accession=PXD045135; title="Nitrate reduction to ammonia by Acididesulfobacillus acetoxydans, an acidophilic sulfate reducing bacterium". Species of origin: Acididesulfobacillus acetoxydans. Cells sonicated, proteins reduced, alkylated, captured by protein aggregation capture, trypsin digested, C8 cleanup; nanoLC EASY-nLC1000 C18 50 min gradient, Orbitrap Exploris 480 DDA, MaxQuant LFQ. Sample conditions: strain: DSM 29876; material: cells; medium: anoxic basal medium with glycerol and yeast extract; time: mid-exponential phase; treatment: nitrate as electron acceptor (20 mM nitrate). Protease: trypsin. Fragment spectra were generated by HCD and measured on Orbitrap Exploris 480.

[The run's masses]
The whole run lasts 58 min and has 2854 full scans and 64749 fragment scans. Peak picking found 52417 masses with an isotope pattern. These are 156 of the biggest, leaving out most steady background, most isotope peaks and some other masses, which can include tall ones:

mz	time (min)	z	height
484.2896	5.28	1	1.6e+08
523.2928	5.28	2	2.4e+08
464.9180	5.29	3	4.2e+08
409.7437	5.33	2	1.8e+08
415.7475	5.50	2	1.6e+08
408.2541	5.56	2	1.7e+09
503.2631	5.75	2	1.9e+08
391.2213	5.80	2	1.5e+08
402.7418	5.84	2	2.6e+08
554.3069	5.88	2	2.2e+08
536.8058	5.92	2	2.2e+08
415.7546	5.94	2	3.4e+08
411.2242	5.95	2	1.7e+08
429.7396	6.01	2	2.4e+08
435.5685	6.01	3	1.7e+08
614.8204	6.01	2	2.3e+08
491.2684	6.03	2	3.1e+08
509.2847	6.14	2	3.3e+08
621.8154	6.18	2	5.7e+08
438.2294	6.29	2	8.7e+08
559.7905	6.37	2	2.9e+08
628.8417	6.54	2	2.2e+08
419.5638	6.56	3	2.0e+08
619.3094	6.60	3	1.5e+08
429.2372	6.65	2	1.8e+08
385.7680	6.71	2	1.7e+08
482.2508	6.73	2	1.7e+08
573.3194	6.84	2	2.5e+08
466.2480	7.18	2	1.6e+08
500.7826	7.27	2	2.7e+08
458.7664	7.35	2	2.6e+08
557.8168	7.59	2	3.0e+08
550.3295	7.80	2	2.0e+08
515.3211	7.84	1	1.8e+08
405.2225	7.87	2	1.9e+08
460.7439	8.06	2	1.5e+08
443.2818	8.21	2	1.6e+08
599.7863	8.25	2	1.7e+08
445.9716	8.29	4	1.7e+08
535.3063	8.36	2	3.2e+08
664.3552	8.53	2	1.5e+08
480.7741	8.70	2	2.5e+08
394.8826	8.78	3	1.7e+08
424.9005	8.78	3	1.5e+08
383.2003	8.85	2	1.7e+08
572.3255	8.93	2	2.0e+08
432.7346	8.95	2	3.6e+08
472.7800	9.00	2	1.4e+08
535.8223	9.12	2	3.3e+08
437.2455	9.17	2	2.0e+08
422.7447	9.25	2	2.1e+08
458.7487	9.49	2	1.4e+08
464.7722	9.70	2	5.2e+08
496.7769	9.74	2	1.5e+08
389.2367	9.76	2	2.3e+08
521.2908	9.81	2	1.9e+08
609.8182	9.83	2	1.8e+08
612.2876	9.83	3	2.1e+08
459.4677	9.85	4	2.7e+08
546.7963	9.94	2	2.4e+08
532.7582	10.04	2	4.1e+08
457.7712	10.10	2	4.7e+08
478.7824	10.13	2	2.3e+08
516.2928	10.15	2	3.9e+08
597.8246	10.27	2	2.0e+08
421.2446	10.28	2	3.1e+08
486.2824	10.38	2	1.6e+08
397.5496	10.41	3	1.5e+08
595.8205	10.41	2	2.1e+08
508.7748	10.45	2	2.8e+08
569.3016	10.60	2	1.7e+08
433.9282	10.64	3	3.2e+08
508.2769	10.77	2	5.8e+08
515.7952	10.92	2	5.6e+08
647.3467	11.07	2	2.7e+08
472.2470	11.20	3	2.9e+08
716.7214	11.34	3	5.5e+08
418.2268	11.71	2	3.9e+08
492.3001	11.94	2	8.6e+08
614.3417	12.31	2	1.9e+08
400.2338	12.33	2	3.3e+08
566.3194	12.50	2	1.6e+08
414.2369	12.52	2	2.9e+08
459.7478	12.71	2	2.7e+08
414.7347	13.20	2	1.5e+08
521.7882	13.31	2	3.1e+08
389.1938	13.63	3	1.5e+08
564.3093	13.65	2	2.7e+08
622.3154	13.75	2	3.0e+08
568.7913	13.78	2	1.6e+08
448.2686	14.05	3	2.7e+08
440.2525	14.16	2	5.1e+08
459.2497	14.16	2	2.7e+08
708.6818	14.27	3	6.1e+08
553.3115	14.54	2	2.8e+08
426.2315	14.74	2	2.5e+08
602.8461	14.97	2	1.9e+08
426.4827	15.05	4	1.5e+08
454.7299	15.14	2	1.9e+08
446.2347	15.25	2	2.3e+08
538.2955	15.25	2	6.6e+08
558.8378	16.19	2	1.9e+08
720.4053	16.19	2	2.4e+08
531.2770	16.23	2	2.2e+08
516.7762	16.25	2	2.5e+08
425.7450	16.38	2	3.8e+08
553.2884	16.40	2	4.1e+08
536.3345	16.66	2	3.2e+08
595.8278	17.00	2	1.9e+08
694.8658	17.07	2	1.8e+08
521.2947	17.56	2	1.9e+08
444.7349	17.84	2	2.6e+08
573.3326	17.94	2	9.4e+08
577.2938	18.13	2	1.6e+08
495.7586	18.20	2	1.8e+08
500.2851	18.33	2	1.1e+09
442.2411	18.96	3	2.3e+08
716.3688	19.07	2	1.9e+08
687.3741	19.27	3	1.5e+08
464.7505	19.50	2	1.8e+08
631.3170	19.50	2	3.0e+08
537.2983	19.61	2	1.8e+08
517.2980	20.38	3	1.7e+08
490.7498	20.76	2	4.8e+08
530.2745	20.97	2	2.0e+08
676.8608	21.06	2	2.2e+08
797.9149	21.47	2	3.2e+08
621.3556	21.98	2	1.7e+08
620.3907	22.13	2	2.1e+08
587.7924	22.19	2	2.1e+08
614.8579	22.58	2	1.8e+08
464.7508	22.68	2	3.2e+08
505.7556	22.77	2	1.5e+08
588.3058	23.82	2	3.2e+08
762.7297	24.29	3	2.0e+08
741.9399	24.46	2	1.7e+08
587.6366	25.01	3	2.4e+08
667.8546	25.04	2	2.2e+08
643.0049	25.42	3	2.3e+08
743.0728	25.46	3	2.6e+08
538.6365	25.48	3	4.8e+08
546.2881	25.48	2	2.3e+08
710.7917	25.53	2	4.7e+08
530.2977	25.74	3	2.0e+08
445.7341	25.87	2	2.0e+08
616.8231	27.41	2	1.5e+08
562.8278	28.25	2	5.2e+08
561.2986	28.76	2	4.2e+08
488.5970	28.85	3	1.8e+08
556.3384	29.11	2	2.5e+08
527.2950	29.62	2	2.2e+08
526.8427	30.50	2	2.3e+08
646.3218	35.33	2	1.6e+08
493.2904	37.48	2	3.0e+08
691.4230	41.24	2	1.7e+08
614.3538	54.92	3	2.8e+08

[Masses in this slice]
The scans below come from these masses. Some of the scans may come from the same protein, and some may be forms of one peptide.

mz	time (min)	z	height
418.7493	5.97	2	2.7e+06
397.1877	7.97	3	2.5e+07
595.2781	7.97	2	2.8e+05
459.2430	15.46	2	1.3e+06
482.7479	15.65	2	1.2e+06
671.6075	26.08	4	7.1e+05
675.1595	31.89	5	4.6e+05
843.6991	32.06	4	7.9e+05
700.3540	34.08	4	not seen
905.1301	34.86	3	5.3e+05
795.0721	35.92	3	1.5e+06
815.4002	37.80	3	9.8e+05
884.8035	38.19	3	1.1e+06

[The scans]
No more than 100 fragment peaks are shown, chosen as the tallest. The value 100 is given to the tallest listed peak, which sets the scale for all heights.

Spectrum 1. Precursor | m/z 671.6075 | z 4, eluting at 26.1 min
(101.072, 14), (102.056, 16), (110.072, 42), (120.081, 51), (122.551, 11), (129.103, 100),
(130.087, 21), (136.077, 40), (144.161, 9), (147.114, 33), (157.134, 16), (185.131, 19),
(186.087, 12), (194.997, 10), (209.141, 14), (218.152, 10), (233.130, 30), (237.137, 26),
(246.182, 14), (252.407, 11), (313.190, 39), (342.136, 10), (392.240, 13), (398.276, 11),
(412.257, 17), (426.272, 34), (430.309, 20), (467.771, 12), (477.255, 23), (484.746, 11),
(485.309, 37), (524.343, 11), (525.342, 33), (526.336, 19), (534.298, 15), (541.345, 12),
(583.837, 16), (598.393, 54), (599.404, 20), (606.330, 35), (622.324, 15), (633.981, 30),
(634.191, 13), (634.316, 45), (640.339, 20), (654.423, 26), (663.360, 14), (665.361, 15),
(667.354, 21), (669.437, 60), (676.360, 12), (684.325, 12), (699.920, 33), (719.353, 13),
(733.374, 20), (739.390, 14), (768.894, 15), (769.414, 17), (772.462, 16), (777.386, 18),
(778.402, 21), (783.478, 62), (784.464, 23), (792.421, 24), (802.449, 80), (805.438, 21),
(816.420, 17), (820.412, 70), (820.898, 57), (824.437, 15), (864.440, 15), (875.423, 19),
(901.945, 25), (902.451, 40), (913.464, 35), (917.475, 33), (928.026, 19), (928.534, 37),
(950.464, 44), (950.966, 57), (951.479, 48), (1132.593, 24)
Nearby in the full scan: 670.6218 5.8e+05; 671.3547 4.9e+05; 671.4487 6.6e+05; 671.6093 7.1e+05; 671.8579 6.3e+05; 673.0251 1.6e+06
Candidate: KVVSALANPYSSADFSKDPVGTGPFK with an M+1 precursor
Probability: 99%
Peak annotations:
120.081  imm(F)
129.103  y1-H2O
130.087  y1-NH3
136.077  imm(Y)
147.114  y1
392.240  b8^2
485.309  b5
598.393  b6
606.330  y6
633.981  y18^3
634.316  y18^3 iso1
640.339  y12^2
669.437  b7
733.374  y14^2
783.478  b8
802.449  y8
820.412  y16^2
901.945  y17^2
902.451  y17^2 iso1
917.475  y9
950.464  y18^2
950.966  y18^2 iso1
1132.593  y11

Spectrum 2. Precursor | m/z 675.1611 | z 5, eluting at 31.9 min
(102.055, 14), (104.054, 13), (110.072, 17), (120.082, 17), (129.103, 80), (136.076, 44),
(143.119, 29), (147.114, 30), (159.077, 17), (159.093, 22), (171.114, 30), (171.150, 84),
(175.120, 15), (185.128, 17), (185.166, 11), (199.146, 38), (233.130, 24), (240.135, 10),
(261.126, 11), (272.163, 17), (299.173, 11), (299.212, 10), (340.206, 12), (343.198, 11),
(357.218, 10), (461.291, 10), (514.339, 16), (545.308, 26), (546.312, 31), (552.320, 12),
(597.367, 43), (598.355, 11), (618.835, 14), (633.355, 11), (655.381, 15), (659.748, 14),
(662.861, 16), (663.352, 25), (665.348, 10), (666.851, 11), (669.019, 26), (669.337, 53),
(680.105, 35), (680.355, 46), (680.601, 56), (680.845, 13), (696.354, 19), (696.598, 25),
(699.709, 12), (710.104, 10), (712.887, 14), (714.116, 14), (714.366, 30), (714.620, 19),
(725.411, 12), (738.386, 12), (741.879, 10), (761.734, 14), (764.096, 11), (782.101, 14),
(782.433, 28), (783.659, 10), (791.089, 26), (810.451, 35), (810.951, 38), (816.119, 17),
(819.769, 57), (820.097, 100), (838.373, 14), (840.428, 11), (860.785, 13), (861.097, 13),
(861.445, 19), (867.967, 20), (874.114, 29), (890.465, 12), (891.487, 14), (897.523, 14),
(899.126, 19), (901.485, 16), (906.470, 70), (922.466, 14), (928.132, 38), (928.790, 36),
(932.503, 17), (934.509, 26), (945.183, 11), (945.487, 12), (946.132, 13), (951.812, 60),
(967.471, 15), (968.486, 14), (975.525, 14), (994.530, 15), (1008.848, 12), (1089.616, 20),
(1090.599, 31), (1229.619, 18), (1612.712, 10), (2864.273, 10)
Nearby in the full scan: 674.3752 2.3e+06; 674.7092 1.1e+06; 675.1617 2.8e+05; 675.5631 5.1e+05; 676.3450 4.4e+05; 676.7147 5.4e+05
Candidate: VVSALANPYSSADFSKDPVGTGPFKFVEWKK
Probability: 90%
Peak annotations:
102.055  imm(E)
120.082  imm(F)
129.103  y1-H2O
136.076  imm(Y)
147.114  y1
159.093  imm(W)
171.150  a2
199.146  b2
272.163  SAL internal
299.173  LAN internal
343.198  SALA internal
357.218  b4
461.291  y3
633.355  y10^2
655.381  b7
699.709  y18^3
761.734  y20^3
810.451  y14^2
810.951  y14^2 iso1
819.769  y22^3
820.097  y22^3 iso1
867.967  y15^2
874.114  y23^3
906.470  y24^3
928.132  b27^3
975.525  y17^2

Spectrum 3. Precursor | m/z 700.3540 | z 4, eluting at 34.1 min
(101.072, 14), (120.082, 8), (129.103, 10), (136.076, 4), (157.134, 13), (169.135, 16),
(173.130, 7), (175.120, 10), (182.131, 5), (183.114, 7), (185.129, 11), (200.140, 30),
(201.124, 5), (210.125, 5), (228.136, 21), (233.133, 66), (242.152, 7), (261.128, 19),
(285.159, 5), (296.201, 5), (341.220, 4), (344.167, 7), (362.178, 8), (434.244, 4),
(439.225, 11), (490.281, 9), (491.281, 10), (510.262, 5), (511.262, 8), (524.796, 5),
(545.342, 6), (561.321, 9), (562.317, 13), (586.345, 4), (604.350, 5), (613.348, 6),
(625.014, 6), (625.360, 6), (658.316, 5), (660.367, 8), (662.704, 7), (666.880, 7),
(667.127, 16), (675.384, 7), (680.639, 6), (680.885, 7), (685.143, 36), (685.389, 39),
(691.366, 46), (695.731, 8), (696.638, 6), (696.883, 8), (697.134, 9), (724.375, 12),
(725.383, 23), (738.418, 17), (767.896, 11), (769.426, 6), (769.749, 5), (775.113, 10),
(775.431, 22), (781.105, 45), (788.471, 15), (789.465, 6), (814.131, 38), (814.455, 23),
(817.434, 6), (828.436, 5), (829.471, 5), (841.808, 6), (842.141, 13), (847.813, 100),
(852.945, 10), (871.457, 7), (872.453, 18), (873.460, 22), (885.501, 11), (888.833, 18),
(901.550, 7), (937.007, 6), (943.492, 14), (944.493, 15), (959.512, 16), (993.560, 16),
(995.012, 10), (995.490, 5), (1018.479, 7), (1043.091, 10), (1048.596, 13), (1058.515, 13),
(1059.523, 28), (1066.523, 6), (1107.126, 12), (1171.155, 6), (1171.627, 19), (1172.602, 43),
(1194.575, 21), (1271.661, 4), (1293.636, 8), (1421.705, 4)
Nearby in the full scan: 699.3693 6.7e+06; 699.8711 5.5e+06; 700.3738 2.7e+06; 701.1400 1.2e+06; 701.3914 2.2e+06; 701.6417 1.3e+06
Candidate: NPHYFMKDQYGQQLPYLAGITWK
Probability: 60%
Other candidates: something else (40%)
Peak annotations:
101.072  imm(Q)
120.082  imm(F)
129.103  y1-H2O
136.076  imm(Y)
434.244  y3
524.796  y9^2
586.345  y5-H2O
604.350  y5
675.384  y6
788.471  y7
1048.596  y9
Probable second peptide in the scan: QVIDAFYAPFAR/2 at m/z 699.37, with y1 175.120, b2 228.136, b3 341.220, y4 490.281, y5 561.321, y7 871.457

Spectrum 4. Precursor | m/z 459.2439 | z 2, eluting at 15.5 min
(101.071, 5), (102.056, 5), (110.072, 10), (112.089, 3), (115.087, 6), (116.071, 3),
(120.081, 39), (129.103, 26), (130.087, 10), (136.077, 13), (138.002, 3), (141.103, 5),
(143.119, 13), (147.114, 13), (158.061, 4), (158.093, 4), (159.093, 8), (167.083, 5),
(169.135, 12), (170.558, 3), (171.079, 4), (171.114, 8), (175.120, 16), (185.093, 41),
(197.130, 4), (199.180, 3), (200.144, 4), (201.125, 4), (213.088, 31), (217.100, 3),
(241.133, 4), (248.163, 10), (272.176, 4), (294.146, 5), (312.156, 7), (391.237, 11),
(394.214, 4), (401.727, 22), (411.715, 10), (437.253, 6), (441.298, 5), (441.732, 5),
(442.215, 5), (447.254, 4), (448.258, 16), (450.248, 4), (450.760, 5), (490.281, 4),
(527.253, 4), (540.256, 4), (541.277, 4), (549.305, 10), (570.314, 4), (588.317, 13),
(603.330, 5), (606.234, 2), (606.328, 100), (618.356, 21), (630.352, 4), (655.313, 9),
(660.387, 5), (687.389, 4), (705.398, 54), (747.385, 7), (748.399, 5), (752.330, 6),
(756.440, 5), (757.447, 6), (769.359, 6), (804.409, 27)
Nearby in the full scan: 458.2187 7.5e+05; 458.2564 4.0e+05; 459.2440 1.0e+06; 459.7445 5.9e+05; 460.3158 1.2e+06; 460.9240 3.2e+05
Candidate: DPVGTGPFK
Probability: 99%
Peak annotations:
120.081  imm(F)
129.103  y1-H2O
130.087  y1-NH3
147.114  y1
169.135  PV-CO internal
185.093  a2
197.130  PV internal
213.088  b2
294.146  b3-H2O
312.156  b3
391.237  y3
401.727  y8^2
448.258  y4
527.253  b6
549.305  y5
588.317  y6-H2O
606.328  y6
687.389  y7-H2O
705.398  y7

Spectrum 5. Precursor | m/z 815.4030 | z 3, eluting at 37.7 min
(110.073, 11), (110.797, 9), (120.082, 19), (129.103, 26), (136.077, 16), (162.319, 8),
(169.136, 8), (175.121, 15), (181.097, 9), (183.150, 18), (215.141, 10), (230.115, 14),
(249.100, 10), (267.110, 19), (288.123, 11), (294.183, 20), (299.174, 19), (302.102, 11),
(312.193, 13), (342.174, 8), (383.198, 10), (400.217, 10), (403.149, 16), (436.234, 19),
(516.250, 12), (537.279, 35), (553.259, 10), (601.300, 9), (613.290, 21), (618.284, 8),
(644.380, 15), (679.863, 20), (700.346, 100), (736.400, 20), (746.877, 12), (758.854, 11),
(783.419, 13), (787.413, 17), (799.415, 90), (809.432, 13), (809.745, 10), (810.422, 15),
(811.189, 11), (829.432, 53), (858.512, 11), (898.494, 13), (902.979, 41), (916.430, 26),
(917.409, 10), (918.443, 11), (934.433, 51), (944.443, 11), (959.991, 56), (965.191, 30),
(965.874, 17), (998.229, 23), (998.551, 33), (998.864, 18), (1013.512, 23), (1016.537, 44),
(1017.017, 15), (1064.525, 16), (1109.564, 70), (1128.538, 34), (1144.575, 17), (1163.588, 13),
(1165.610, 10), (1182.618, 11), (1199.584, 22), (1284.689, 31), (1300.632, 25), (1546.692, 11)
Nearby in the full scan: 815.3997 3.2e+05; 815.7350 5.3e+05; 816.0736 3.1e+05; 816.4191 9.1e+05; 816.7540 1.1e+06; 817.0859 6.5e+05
Candidate: QGITFTNGDPLTADDVVYTFNR
Probability: 99%
Peak annotations:
120.082  imm(F)
136.077  imm(Y)
175.121  y1
288.123  TAD internal
294.183  PLT-H2O internal
299.174  b3
302.102  ADD internal
312.193  PLT internal
383.198  b4-NH3
400.217  b4
403.149  TADD internal
436.234  y3
537.279  y4
613.290  PLTADD internal
700.346  y5
746.877  y13-H2O^2
799.415  y6
898.494  y7
916.430  b9-H2O
917.409  b9-NH3
934.433  b9
1013.512  y8
1064.525  y19-H2O^2
1128.538  y9
1144.575  b11
1199.584  y10
1300.632  y11
1546.692  b15

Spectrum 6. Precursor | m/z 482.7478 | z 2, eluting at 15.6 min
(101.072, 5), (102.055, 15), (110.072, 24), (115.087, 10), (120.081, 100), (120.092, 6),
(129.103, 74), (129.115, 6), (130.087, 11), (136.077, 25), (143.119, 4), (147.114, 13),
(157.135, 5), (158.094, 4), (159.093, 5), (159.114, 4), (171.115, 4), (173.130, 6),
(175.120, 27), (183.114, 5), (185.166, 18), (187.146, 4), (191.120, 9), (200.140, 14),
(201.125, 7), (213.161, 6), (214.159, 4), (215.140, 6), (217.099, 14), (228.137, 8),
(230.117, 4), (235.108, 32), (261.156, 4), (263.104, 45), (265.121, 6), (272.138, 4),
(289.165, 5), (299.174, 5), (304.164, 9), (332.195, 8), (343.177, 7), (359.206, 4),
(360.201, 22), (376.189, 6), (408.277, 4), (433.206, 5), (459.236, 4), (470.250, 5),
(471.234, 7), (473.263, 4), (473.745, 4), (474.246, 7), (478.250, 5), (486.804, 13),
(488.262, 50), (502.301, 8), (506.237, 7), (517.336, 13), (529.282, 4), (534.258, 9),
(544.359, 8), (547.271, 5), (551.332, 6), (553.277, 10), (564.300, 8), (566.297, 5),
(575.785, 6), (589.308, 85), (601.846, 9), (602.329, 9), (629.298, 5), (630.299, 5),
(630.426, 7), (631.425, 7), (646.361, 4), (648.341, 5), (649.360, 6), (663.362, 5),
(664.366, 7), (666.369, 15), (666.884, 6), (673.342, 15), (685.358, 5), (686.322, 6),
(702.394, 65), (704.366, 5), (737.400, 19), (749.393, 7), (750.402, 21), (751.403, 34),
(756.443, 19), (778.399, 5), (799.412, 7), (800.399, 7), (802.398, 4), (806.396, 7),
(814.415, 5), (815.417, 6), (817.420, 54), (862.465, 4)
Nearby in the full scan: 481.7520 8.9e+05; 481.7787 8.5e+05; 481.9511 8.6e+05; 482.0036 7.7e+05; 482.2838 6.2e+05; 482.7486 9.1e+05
Candidate: FDLTQANR
Probability: 99%
Peak annotations:
101.072  imm(Q)
120.081  imm(F)
129.115  imm(R)
158.094  y1-NH3
175.120  y1
187.146  LT-CO internal
215.140  LT internal
230.117  TQ internal
235.108  a2
263.104  b2
272.138  y2-NH3
289.165  y2
343.177  y3-NH3
360.201  y3
376.189  b3
470.250  y4-H2O
471.234  y4-NH3
473.745  parent-H2O^2
488.262  y4
589.308  y5
702.394  y6
799.412  y7-H2O
800.399  y7-NH3
817.420  y7

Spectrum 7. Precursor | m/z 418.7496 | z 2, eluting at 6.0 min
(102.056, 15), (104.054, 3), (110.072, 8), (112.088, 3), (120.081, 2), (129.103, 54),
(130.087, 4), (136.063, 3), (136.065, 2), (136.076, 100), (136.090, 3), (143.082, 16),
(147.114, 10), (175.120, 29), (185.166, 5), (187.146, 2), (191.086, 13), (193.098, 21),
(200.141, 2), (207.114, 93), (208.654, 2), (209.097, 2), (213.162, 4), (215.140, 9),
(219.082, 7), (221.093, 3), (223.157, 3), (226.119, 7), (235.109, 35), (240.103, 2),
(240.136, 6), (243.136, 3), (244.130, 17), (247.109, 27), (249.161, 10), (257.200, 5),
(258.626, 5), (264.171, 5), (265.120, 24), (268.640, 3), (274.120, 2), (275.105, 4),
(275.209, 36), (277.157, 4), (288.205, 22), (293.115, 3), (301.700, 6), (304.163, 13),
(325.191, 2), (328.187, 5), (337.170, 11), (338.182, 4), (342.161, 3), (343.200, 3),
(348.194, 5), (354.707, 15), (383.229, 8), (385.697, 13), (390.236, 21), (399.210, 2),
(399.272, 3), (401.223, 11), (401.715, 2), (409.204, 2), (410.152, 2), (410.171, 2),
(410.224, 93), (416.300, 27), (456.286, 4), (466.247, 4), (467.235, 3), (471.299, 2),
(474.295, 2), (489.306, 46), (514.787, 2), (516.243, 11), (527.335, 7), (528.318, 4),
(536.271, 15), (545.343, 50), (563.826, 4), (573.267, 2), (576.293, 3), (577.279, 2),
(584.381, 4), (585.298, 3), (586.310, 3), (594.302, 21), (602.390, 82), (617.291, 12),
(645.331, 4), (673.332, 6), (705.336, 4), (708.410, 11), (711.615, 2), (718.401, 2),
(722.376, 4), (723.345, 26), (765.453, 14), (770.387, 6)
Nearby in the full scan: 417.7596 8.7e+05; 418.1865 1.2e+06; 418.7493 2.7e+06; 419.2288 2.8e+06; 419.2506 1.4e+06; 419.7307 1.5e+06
Candidate: AYIVDKK
Probability: 99%
Peak annotations:
129.103  y1-H2O
130.087  y1-NH3
136.076  imm(Y)
147.114  y1
207.114  a2
235.109  b2
257.200  y2-H2O
275.209  y2
301.700  y5^2
328.187  IVD internal
343.200  VDK internal
348.194  b3
383.229  y6^2
390.236  y3
456.286  IVDK internal
471.299  y4-H2O
489.306  y4
584.381  y5-H2O
602.390  y5
765.453  y6

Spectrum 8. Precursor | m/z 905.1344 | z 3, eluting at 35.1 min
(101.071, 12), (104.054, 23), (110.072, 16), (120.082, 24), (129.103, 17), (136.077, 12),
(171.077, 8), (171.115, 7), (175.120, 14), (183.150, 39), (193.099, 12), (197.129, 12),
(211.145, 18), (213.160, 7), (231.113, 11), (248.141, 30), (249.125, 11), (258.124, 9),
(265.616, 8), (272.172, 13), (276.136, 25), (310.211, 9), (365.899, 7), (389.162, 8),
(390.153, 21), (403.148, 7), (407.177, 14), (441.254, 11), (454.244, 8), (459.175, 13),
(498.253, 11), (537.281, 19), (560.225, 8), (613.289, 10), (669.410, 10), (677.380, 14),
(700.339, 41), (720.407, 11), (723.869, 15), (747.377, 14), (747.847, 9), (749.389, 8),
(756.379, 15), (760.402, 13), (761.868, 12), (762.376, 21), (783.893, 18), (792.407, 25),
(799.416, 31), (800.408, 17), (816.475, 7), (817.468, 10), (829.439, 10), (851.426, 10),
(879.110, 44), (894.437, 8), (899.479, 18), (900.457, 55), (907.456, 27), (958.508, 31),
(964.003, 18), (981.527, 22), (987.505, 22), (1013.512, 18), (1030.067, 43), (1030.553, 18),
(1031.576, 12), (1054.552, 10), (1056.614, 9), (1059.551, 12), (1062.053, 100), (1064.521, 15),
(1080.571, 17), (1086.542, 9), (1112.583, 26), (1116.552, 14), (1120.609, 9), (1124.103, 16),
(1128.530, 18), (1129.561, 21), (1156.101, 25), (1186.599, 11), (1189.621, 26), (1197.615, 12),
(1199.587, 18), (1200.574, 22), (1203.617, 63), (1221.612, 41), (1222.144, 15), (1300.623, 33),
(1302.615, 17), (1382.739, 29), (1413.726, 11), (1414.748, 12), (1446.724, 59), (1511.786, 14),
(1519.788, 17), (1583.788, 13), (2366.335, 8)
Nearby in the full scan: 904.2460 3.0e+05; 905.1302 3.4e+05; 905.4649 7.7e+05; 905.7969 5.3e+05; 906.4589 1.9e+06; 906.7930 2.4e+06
Against scan 5, the neutral mass is about 269.19 Da heavier. Shared peaks include scan 5's y1, y4, y5, y6, y8, y9, y10 and y11. Moved by the same mass: that scan's b4 to 669.410 (b6 here), b9 to 1203.617 (b11 here).
Candidate: LRQGITFTNGDPLTADDVVYTFNR
Probability: 99%
Peak annotations:
101.071  imm(Q)
120.082  imm(F)
136.077  imm(Y)
175.120  y1
403.148  TADD internal
498.253  y8-H2O^2
537.281  y4
613.289  PLTADD internal
669.410  b6
700.339  y5
747.377  y13-NH3^2
749.389  b14-NH3^2
799.416  y6
816.475  b7
1013.512  y8
1031.576  b9
1064.521  y19-H2O^2
1128.530  y9
1186.599  b11-NH3
1199.587  y10
1203.617  b11
1300.623  y11
1413.726  y12

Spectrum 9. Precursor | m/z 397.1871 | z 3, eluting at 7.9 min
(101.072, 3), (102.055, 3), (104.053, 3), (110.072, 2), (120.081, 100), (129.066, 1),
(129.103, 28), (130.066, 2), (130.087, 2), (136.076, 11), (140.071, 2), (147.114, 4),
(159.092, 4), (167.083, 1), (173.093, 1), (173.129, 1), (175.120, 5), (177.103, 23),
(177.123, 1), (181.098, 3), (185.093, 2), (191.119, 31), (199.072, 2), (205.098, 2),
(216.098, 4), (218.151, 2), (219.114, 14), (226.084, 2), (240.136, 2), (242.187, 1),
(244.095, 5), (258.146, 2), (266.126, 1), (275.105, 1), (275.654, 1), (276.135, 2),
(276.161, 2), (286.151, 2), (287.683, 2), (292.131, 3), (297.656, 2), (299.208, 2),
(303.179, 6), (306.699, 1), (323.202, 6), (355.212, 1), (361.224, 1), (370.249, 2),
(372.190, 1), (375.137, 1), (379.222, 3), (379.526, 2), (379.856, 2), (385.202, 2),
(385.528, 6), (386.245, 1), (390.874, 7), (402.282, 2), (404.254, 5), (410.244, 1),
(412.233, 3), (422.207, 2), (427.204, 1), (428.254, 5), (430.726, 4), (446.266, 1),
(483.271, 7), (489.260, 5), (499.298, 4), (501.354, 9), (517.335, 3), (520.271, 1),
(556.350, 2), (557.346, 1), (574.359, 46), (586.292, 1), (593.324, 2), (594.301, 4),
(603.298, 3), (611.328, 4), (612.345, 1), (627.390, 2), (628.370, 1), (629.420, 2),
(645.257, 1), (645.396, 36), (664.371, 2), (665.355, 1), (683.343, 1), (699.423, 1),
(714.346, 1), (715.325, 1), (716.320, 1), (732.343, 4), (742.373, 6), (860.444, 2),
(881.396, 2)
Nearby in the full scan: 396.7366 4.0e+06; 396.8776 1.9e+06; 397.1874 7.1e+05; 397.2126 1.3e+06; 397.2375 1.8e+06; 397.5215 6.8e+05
Candidate: GFNEMQAGHAK
Probability: 99%
Peak annotations:
101.072  imm(Q)
102.055  imm(E)
104.053  imm(M)
110.072  imm(H)
120.081  imm(F)
129.103  y1-H2O
130.087  y1-NH3
147.114  y1
177.103  a2
205.098  b2
218.151  y2
266.126  AGH internal
297.656  y6-NH3^2
355.212  y3
375.137  NEM internal
412.233  y4
427.204  y8-H2O^2
483.271  y5
594.301  y6-NH3
611.328  y6
742.373  y7

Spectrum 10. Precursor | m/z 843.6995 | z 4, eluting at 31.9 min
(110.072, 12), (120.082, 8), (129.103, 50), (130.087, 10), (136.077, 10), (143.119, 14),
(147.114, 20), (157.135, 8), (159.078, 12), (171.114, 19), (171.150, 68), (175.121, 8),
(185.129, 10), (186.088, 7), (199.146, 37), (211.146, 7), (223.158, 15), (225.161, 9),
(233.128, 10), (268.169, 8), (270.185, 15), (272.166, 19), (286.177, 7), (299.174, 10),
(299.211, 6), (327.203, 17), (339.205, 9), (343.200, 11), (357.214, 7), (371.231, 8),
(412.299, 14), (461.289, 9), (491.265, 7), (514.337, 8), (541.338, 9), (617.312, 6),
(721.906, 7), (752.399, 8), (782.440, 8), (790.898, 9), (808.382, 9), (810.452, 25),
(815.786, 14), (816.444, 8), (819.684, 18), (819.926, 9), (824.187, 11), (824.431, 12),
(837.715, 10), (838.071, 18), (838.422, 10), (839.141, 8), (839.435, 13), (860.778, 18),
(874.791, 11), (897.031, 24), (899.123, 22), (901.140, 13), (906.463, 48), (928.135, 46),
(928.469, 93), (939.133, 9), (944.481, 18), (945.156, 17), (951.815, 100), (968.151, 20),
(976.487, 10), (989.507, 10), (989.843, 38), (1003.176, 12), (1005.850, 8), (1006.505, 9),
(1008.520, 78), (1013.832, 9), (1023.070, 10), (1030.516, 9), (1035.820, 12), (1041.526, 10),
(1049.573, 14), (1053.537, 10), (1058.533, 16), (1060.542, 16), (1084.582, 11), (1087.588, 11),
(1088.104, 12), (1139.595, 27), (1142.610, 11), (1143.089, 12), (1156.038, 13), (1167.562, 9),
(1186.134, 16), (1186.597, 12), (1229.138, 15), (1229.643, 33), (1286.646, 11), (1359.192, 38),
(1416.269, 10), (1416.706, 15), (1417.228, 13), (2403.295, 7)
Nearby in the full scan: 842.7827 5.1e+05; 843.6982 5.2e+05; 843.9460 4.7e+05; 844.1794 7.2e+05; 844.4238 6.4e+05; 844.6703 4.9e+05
The same neutral mass as scan 2, in a different charge state and at about the same time. Recurring here: that scan's b2, b4, b27^3, y1, y3, y14^2 and y24^3.
Candidate: VVSALANPYSSADFSKDPVGTGPFKFVEWKK
Probability: 90%
Peak annotations:
120.082  imm(F)
129.103  y1-H2O
130.087  y1-NH3
136.077  imm(Y)
147.114  y1
171.150  a2
199.146  b2
268.169  b3-H2O
286.177  b3
299.174  LAN internal
339.205  b4-H2O
343.200  SALA internal
357.214  b4
371.231  VSAL internal
461.289  y3
541.338  b6
810.452  y14^2
839.435  parent-NH3^4
906.463  y24^3
928.135  b27^3
928.469  b27^3 iso1
944.481  y25^3
968.151  y26^3
1005.850  y27^3
1058.533  y29^3
1229.138  y22^2
1229.643  y22^2 iso1
1359.192  y24^2

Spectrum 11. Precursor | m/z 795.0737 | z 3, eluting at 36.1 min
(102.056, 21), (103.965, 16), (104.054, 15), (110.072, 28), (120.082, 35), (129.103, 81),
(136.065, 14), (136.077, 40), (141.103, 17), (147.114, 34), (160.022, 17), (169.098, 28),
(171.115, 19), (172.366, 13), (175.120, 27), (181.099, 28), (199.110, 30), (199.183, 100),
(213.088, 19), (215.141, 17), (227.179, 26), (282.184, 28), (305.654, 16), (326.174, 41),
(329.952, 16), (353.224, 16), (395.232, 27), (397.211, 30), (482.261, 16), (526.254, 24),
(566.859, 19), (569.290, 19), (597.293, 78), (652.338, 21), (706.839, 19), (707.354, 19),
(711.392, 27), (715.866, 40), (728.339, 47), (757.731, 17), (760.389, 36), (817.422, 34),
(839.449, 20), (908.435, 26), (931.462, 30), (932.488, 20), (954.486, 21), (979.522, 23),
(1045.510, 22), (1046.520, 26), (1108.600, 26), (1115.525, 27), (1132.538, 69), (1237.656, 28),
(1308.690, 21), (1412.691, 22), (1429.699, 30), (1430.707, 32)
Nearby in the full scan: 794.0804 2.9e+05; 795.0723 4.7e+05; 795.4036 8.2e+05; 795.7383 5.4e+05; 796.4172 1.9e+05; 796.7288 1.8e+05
Candidate: IIPDLAEAMPTVSNNGTTYTFK
Probability: 90%
Peak annotations:
102.056  imm(E)
104.054  imm(M)
120.082  imm(F)
129.103  y1-H2O
136.077  imm(Y)
147.114  y1
199.183  a2
227.179  b2
326.174  IPD internal
395.232  y3
397.211  PDLA internal
526.254  PDLAE internal
597.293  PDLAEA internal
706.839  y13-NH3^2
760.389  y6
817.422  y7
931.462  y8
954.486  b9
1045.510  y9
1046.520  y9 iso1
1115.525  y10-NH3
1132.538  y10
1412.691  y13-NH3
1429.699  y13
1430.707  y13 iso1

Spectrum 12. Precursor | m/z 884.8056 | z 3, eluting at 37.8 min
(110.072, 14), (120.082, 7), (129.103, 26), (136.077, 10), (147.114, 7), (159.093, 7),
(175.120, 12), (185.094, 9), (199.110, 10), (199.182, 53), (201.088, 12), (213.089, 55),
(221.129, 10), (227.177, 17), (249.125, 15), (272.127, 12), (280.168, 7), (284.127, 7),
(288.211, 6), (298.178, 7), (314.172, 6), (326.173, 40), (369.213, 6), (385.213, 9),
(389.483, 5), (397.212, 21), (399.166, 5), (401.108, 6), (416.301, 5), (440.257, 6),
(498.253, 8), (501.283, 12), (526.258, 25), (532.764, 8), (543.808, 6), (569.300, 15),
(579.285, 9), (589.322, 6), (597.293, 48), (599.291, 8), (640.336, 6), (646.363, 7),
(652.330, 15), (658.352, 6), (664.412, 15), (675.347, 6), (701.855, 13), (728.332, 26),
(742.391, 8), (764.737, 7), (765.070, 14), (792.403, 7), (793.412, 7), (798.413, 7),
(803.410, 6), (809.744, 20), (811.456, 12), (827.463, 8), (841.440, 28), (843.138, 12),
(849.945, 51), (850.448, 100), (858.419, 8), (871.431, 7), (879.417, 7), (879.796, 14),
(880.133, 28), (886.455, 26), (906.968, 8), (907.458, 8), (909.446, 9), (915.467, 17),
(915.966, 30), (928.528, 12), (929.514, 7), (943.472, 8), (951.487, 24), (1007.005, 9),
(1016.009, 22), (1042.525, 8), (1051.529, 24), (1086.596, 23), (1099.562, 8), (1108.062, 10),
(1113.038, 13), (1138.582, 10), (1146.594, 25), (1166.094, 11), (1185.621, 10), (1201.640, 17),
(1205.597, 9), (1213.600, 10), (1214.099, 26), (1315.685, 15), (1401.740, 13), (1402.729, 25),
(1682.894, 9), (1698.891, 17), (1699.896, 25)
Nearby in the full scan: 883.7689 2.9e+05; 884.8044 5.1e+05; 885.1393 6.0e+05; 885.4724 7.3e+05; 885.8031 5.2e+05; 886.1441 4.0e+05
Relative to scan 11, the neutral mass is about 269.20 Da heavier. The peaks in common include scan 11's b2. Shifted by that mass: that scan's y1 to 416.301 (y3 here), y3 to 664.412 (y5 here), y7 to 1086.596 (y9 here), y10 to 1401.740 (y12 here), y13 to 1698.891 (y15 here).
Candidate: IIPDLAEAMPTVSNNGTTYTFKLR
Probability: 90%
Peak annotations:
120.082  imm(F)
136.077  imm(Y)
175.120  y1
199.182  a2
227.177  b2
272.127  AEA internal
280.168  PTV-H2O internal
298.178  PTV internal
314.172  LAE internal
326.173  IPD internal
397.212  PDLA internal
416.301  y3
543.808  y9^2
597.293  PDLAEA internal
664.412  y5
742.391  y13-NH3^2
792.403  y14-H2O^2
827.463  y6
841.440  y15-NH3^2
849.945  y15^2
850.448  y15^2 iso1
906.968  y16-NH3^2
915.467  y16^2
915.966  y16^2 iso1
928.528  y7
1007.005  y18-NH3^2
1042.525  y19-NH3^2
1051.529  b10
1086.596  y9
1213.600  y22^2
1214.099  y22^2 iso1
1401.740  y12
1698.891  y15
1699.896  y15 iso1

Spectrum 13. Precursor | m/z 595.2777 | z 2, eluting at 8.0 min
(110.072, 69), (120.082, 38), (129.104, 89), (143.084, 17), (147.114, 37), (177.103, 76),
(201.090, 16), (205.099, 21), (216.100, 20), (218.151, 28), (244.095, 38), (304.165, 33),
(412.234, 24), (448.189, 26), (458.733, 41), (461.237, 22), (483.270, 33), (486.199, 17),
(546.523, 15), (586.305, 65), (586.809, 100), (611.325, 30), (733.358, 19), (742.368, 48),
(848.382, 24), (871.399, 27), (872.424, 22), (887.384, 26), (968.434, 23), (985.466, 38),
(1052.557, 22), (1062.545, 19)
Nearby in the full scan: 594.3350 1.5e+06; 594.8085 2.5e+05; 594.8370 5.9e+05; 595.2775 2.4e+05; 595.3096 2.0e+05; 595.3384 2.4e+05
Same neutral mass as scan 9, at another charge and at about the same time. The peaks in common include scan 9's b2, y1, y2, y4, y5, y6 and y7.
Candidate: GFNEMQAGHAK
Probability: 99%
Peak annotations:
110.072  imm(H)
120.082  imm(F)
129.104  y1-H2O
147.114  y1
177.103  a2
205.099  b2
216.100  NE-CO internal
218.151  y2
244.095  NE internal
412.234  y4
448.189  b4
483.270  y5
611.325  y6
742.368  y7
871.399  y8
968.434  y9-NH3
985.466  y9

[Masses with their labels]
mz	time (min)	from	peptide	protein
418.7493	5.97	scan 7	AYIVDKK	Periplasmic oligopeptide-binding protein (A0A8S0WWL1)
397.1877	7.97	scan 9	GFNEMQAGHAK	Periplasmic oligopeptide-binding protein (A0A8S0WWL1)
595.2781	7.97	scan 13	GFNEMQAGHAK	Periplasmic oligopeptide-binding protein (A0A8S0WWL1)
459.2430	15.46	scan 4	DPVGTGPFK	Periplasmic oligopeptide-binding protein (A0A8S0WWL1)
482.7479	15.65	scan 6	FDLTQANR	Periplasmic oligopeptide-binding protein (A0A8S0WWL1)
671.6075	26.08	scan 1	KVVSALANPYSSADFSKDPVGTGPFK with an M+1 precursor	Periplasmic oligopeptide-binding protein (A0A8S0WWL1)
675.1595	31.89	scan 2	VVSALANPYSSADFSKDPVGTGPFKFVEWKK	Periplasmic oligopeptide-binding protein (A0A8S0WWL1)
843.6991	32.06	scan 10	VVSALANPYSSADFSKDPVGTGPFKFVEWKK	Periplasmic oligopeptide-binding protein (A0A8S0WWL1)
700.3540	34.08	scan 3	NPHYFMKDQYGQQLPYLAGITWK (uncertain)	Periplasmic oligopeptide-binding protein (A0A8S0WWL1), if the peptide is right
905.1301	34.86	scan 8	LRQGITFTNGDPLTADDVVYTFNR	Periplasmic oligopeptide-binding protein (A0A8S0WWL1)
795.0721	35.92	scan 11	IIPDLAEAMPTVSNNGTTYTFK	Periplasmic oligopeptide-binding protein (A0A8S0WWL1)
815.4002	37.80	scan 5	QGITFTNGDPLTADDVVYTFNR	Periplasmic oligopeptide-binding protein (A0A8S0WWL1)
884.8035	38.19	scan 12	IIPDLAEAMPTVSNNGTTYTFKLR	Periplasmic oligopeptide-binding protein (A0A8S0WWL1)

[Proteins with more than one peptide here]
- Scans 1, 2, 4, 5, 6, 7, 8, 9, 10, 11, 12 and 13: 10 peptides of Periplasmic oligopeptide-binding protein (DEACI_1014, A0A8S0WWL1). These scans cover residues 98-143, 162-172, 187-194 and 205-242 of its 569 residues. Scan 3 may belong here too.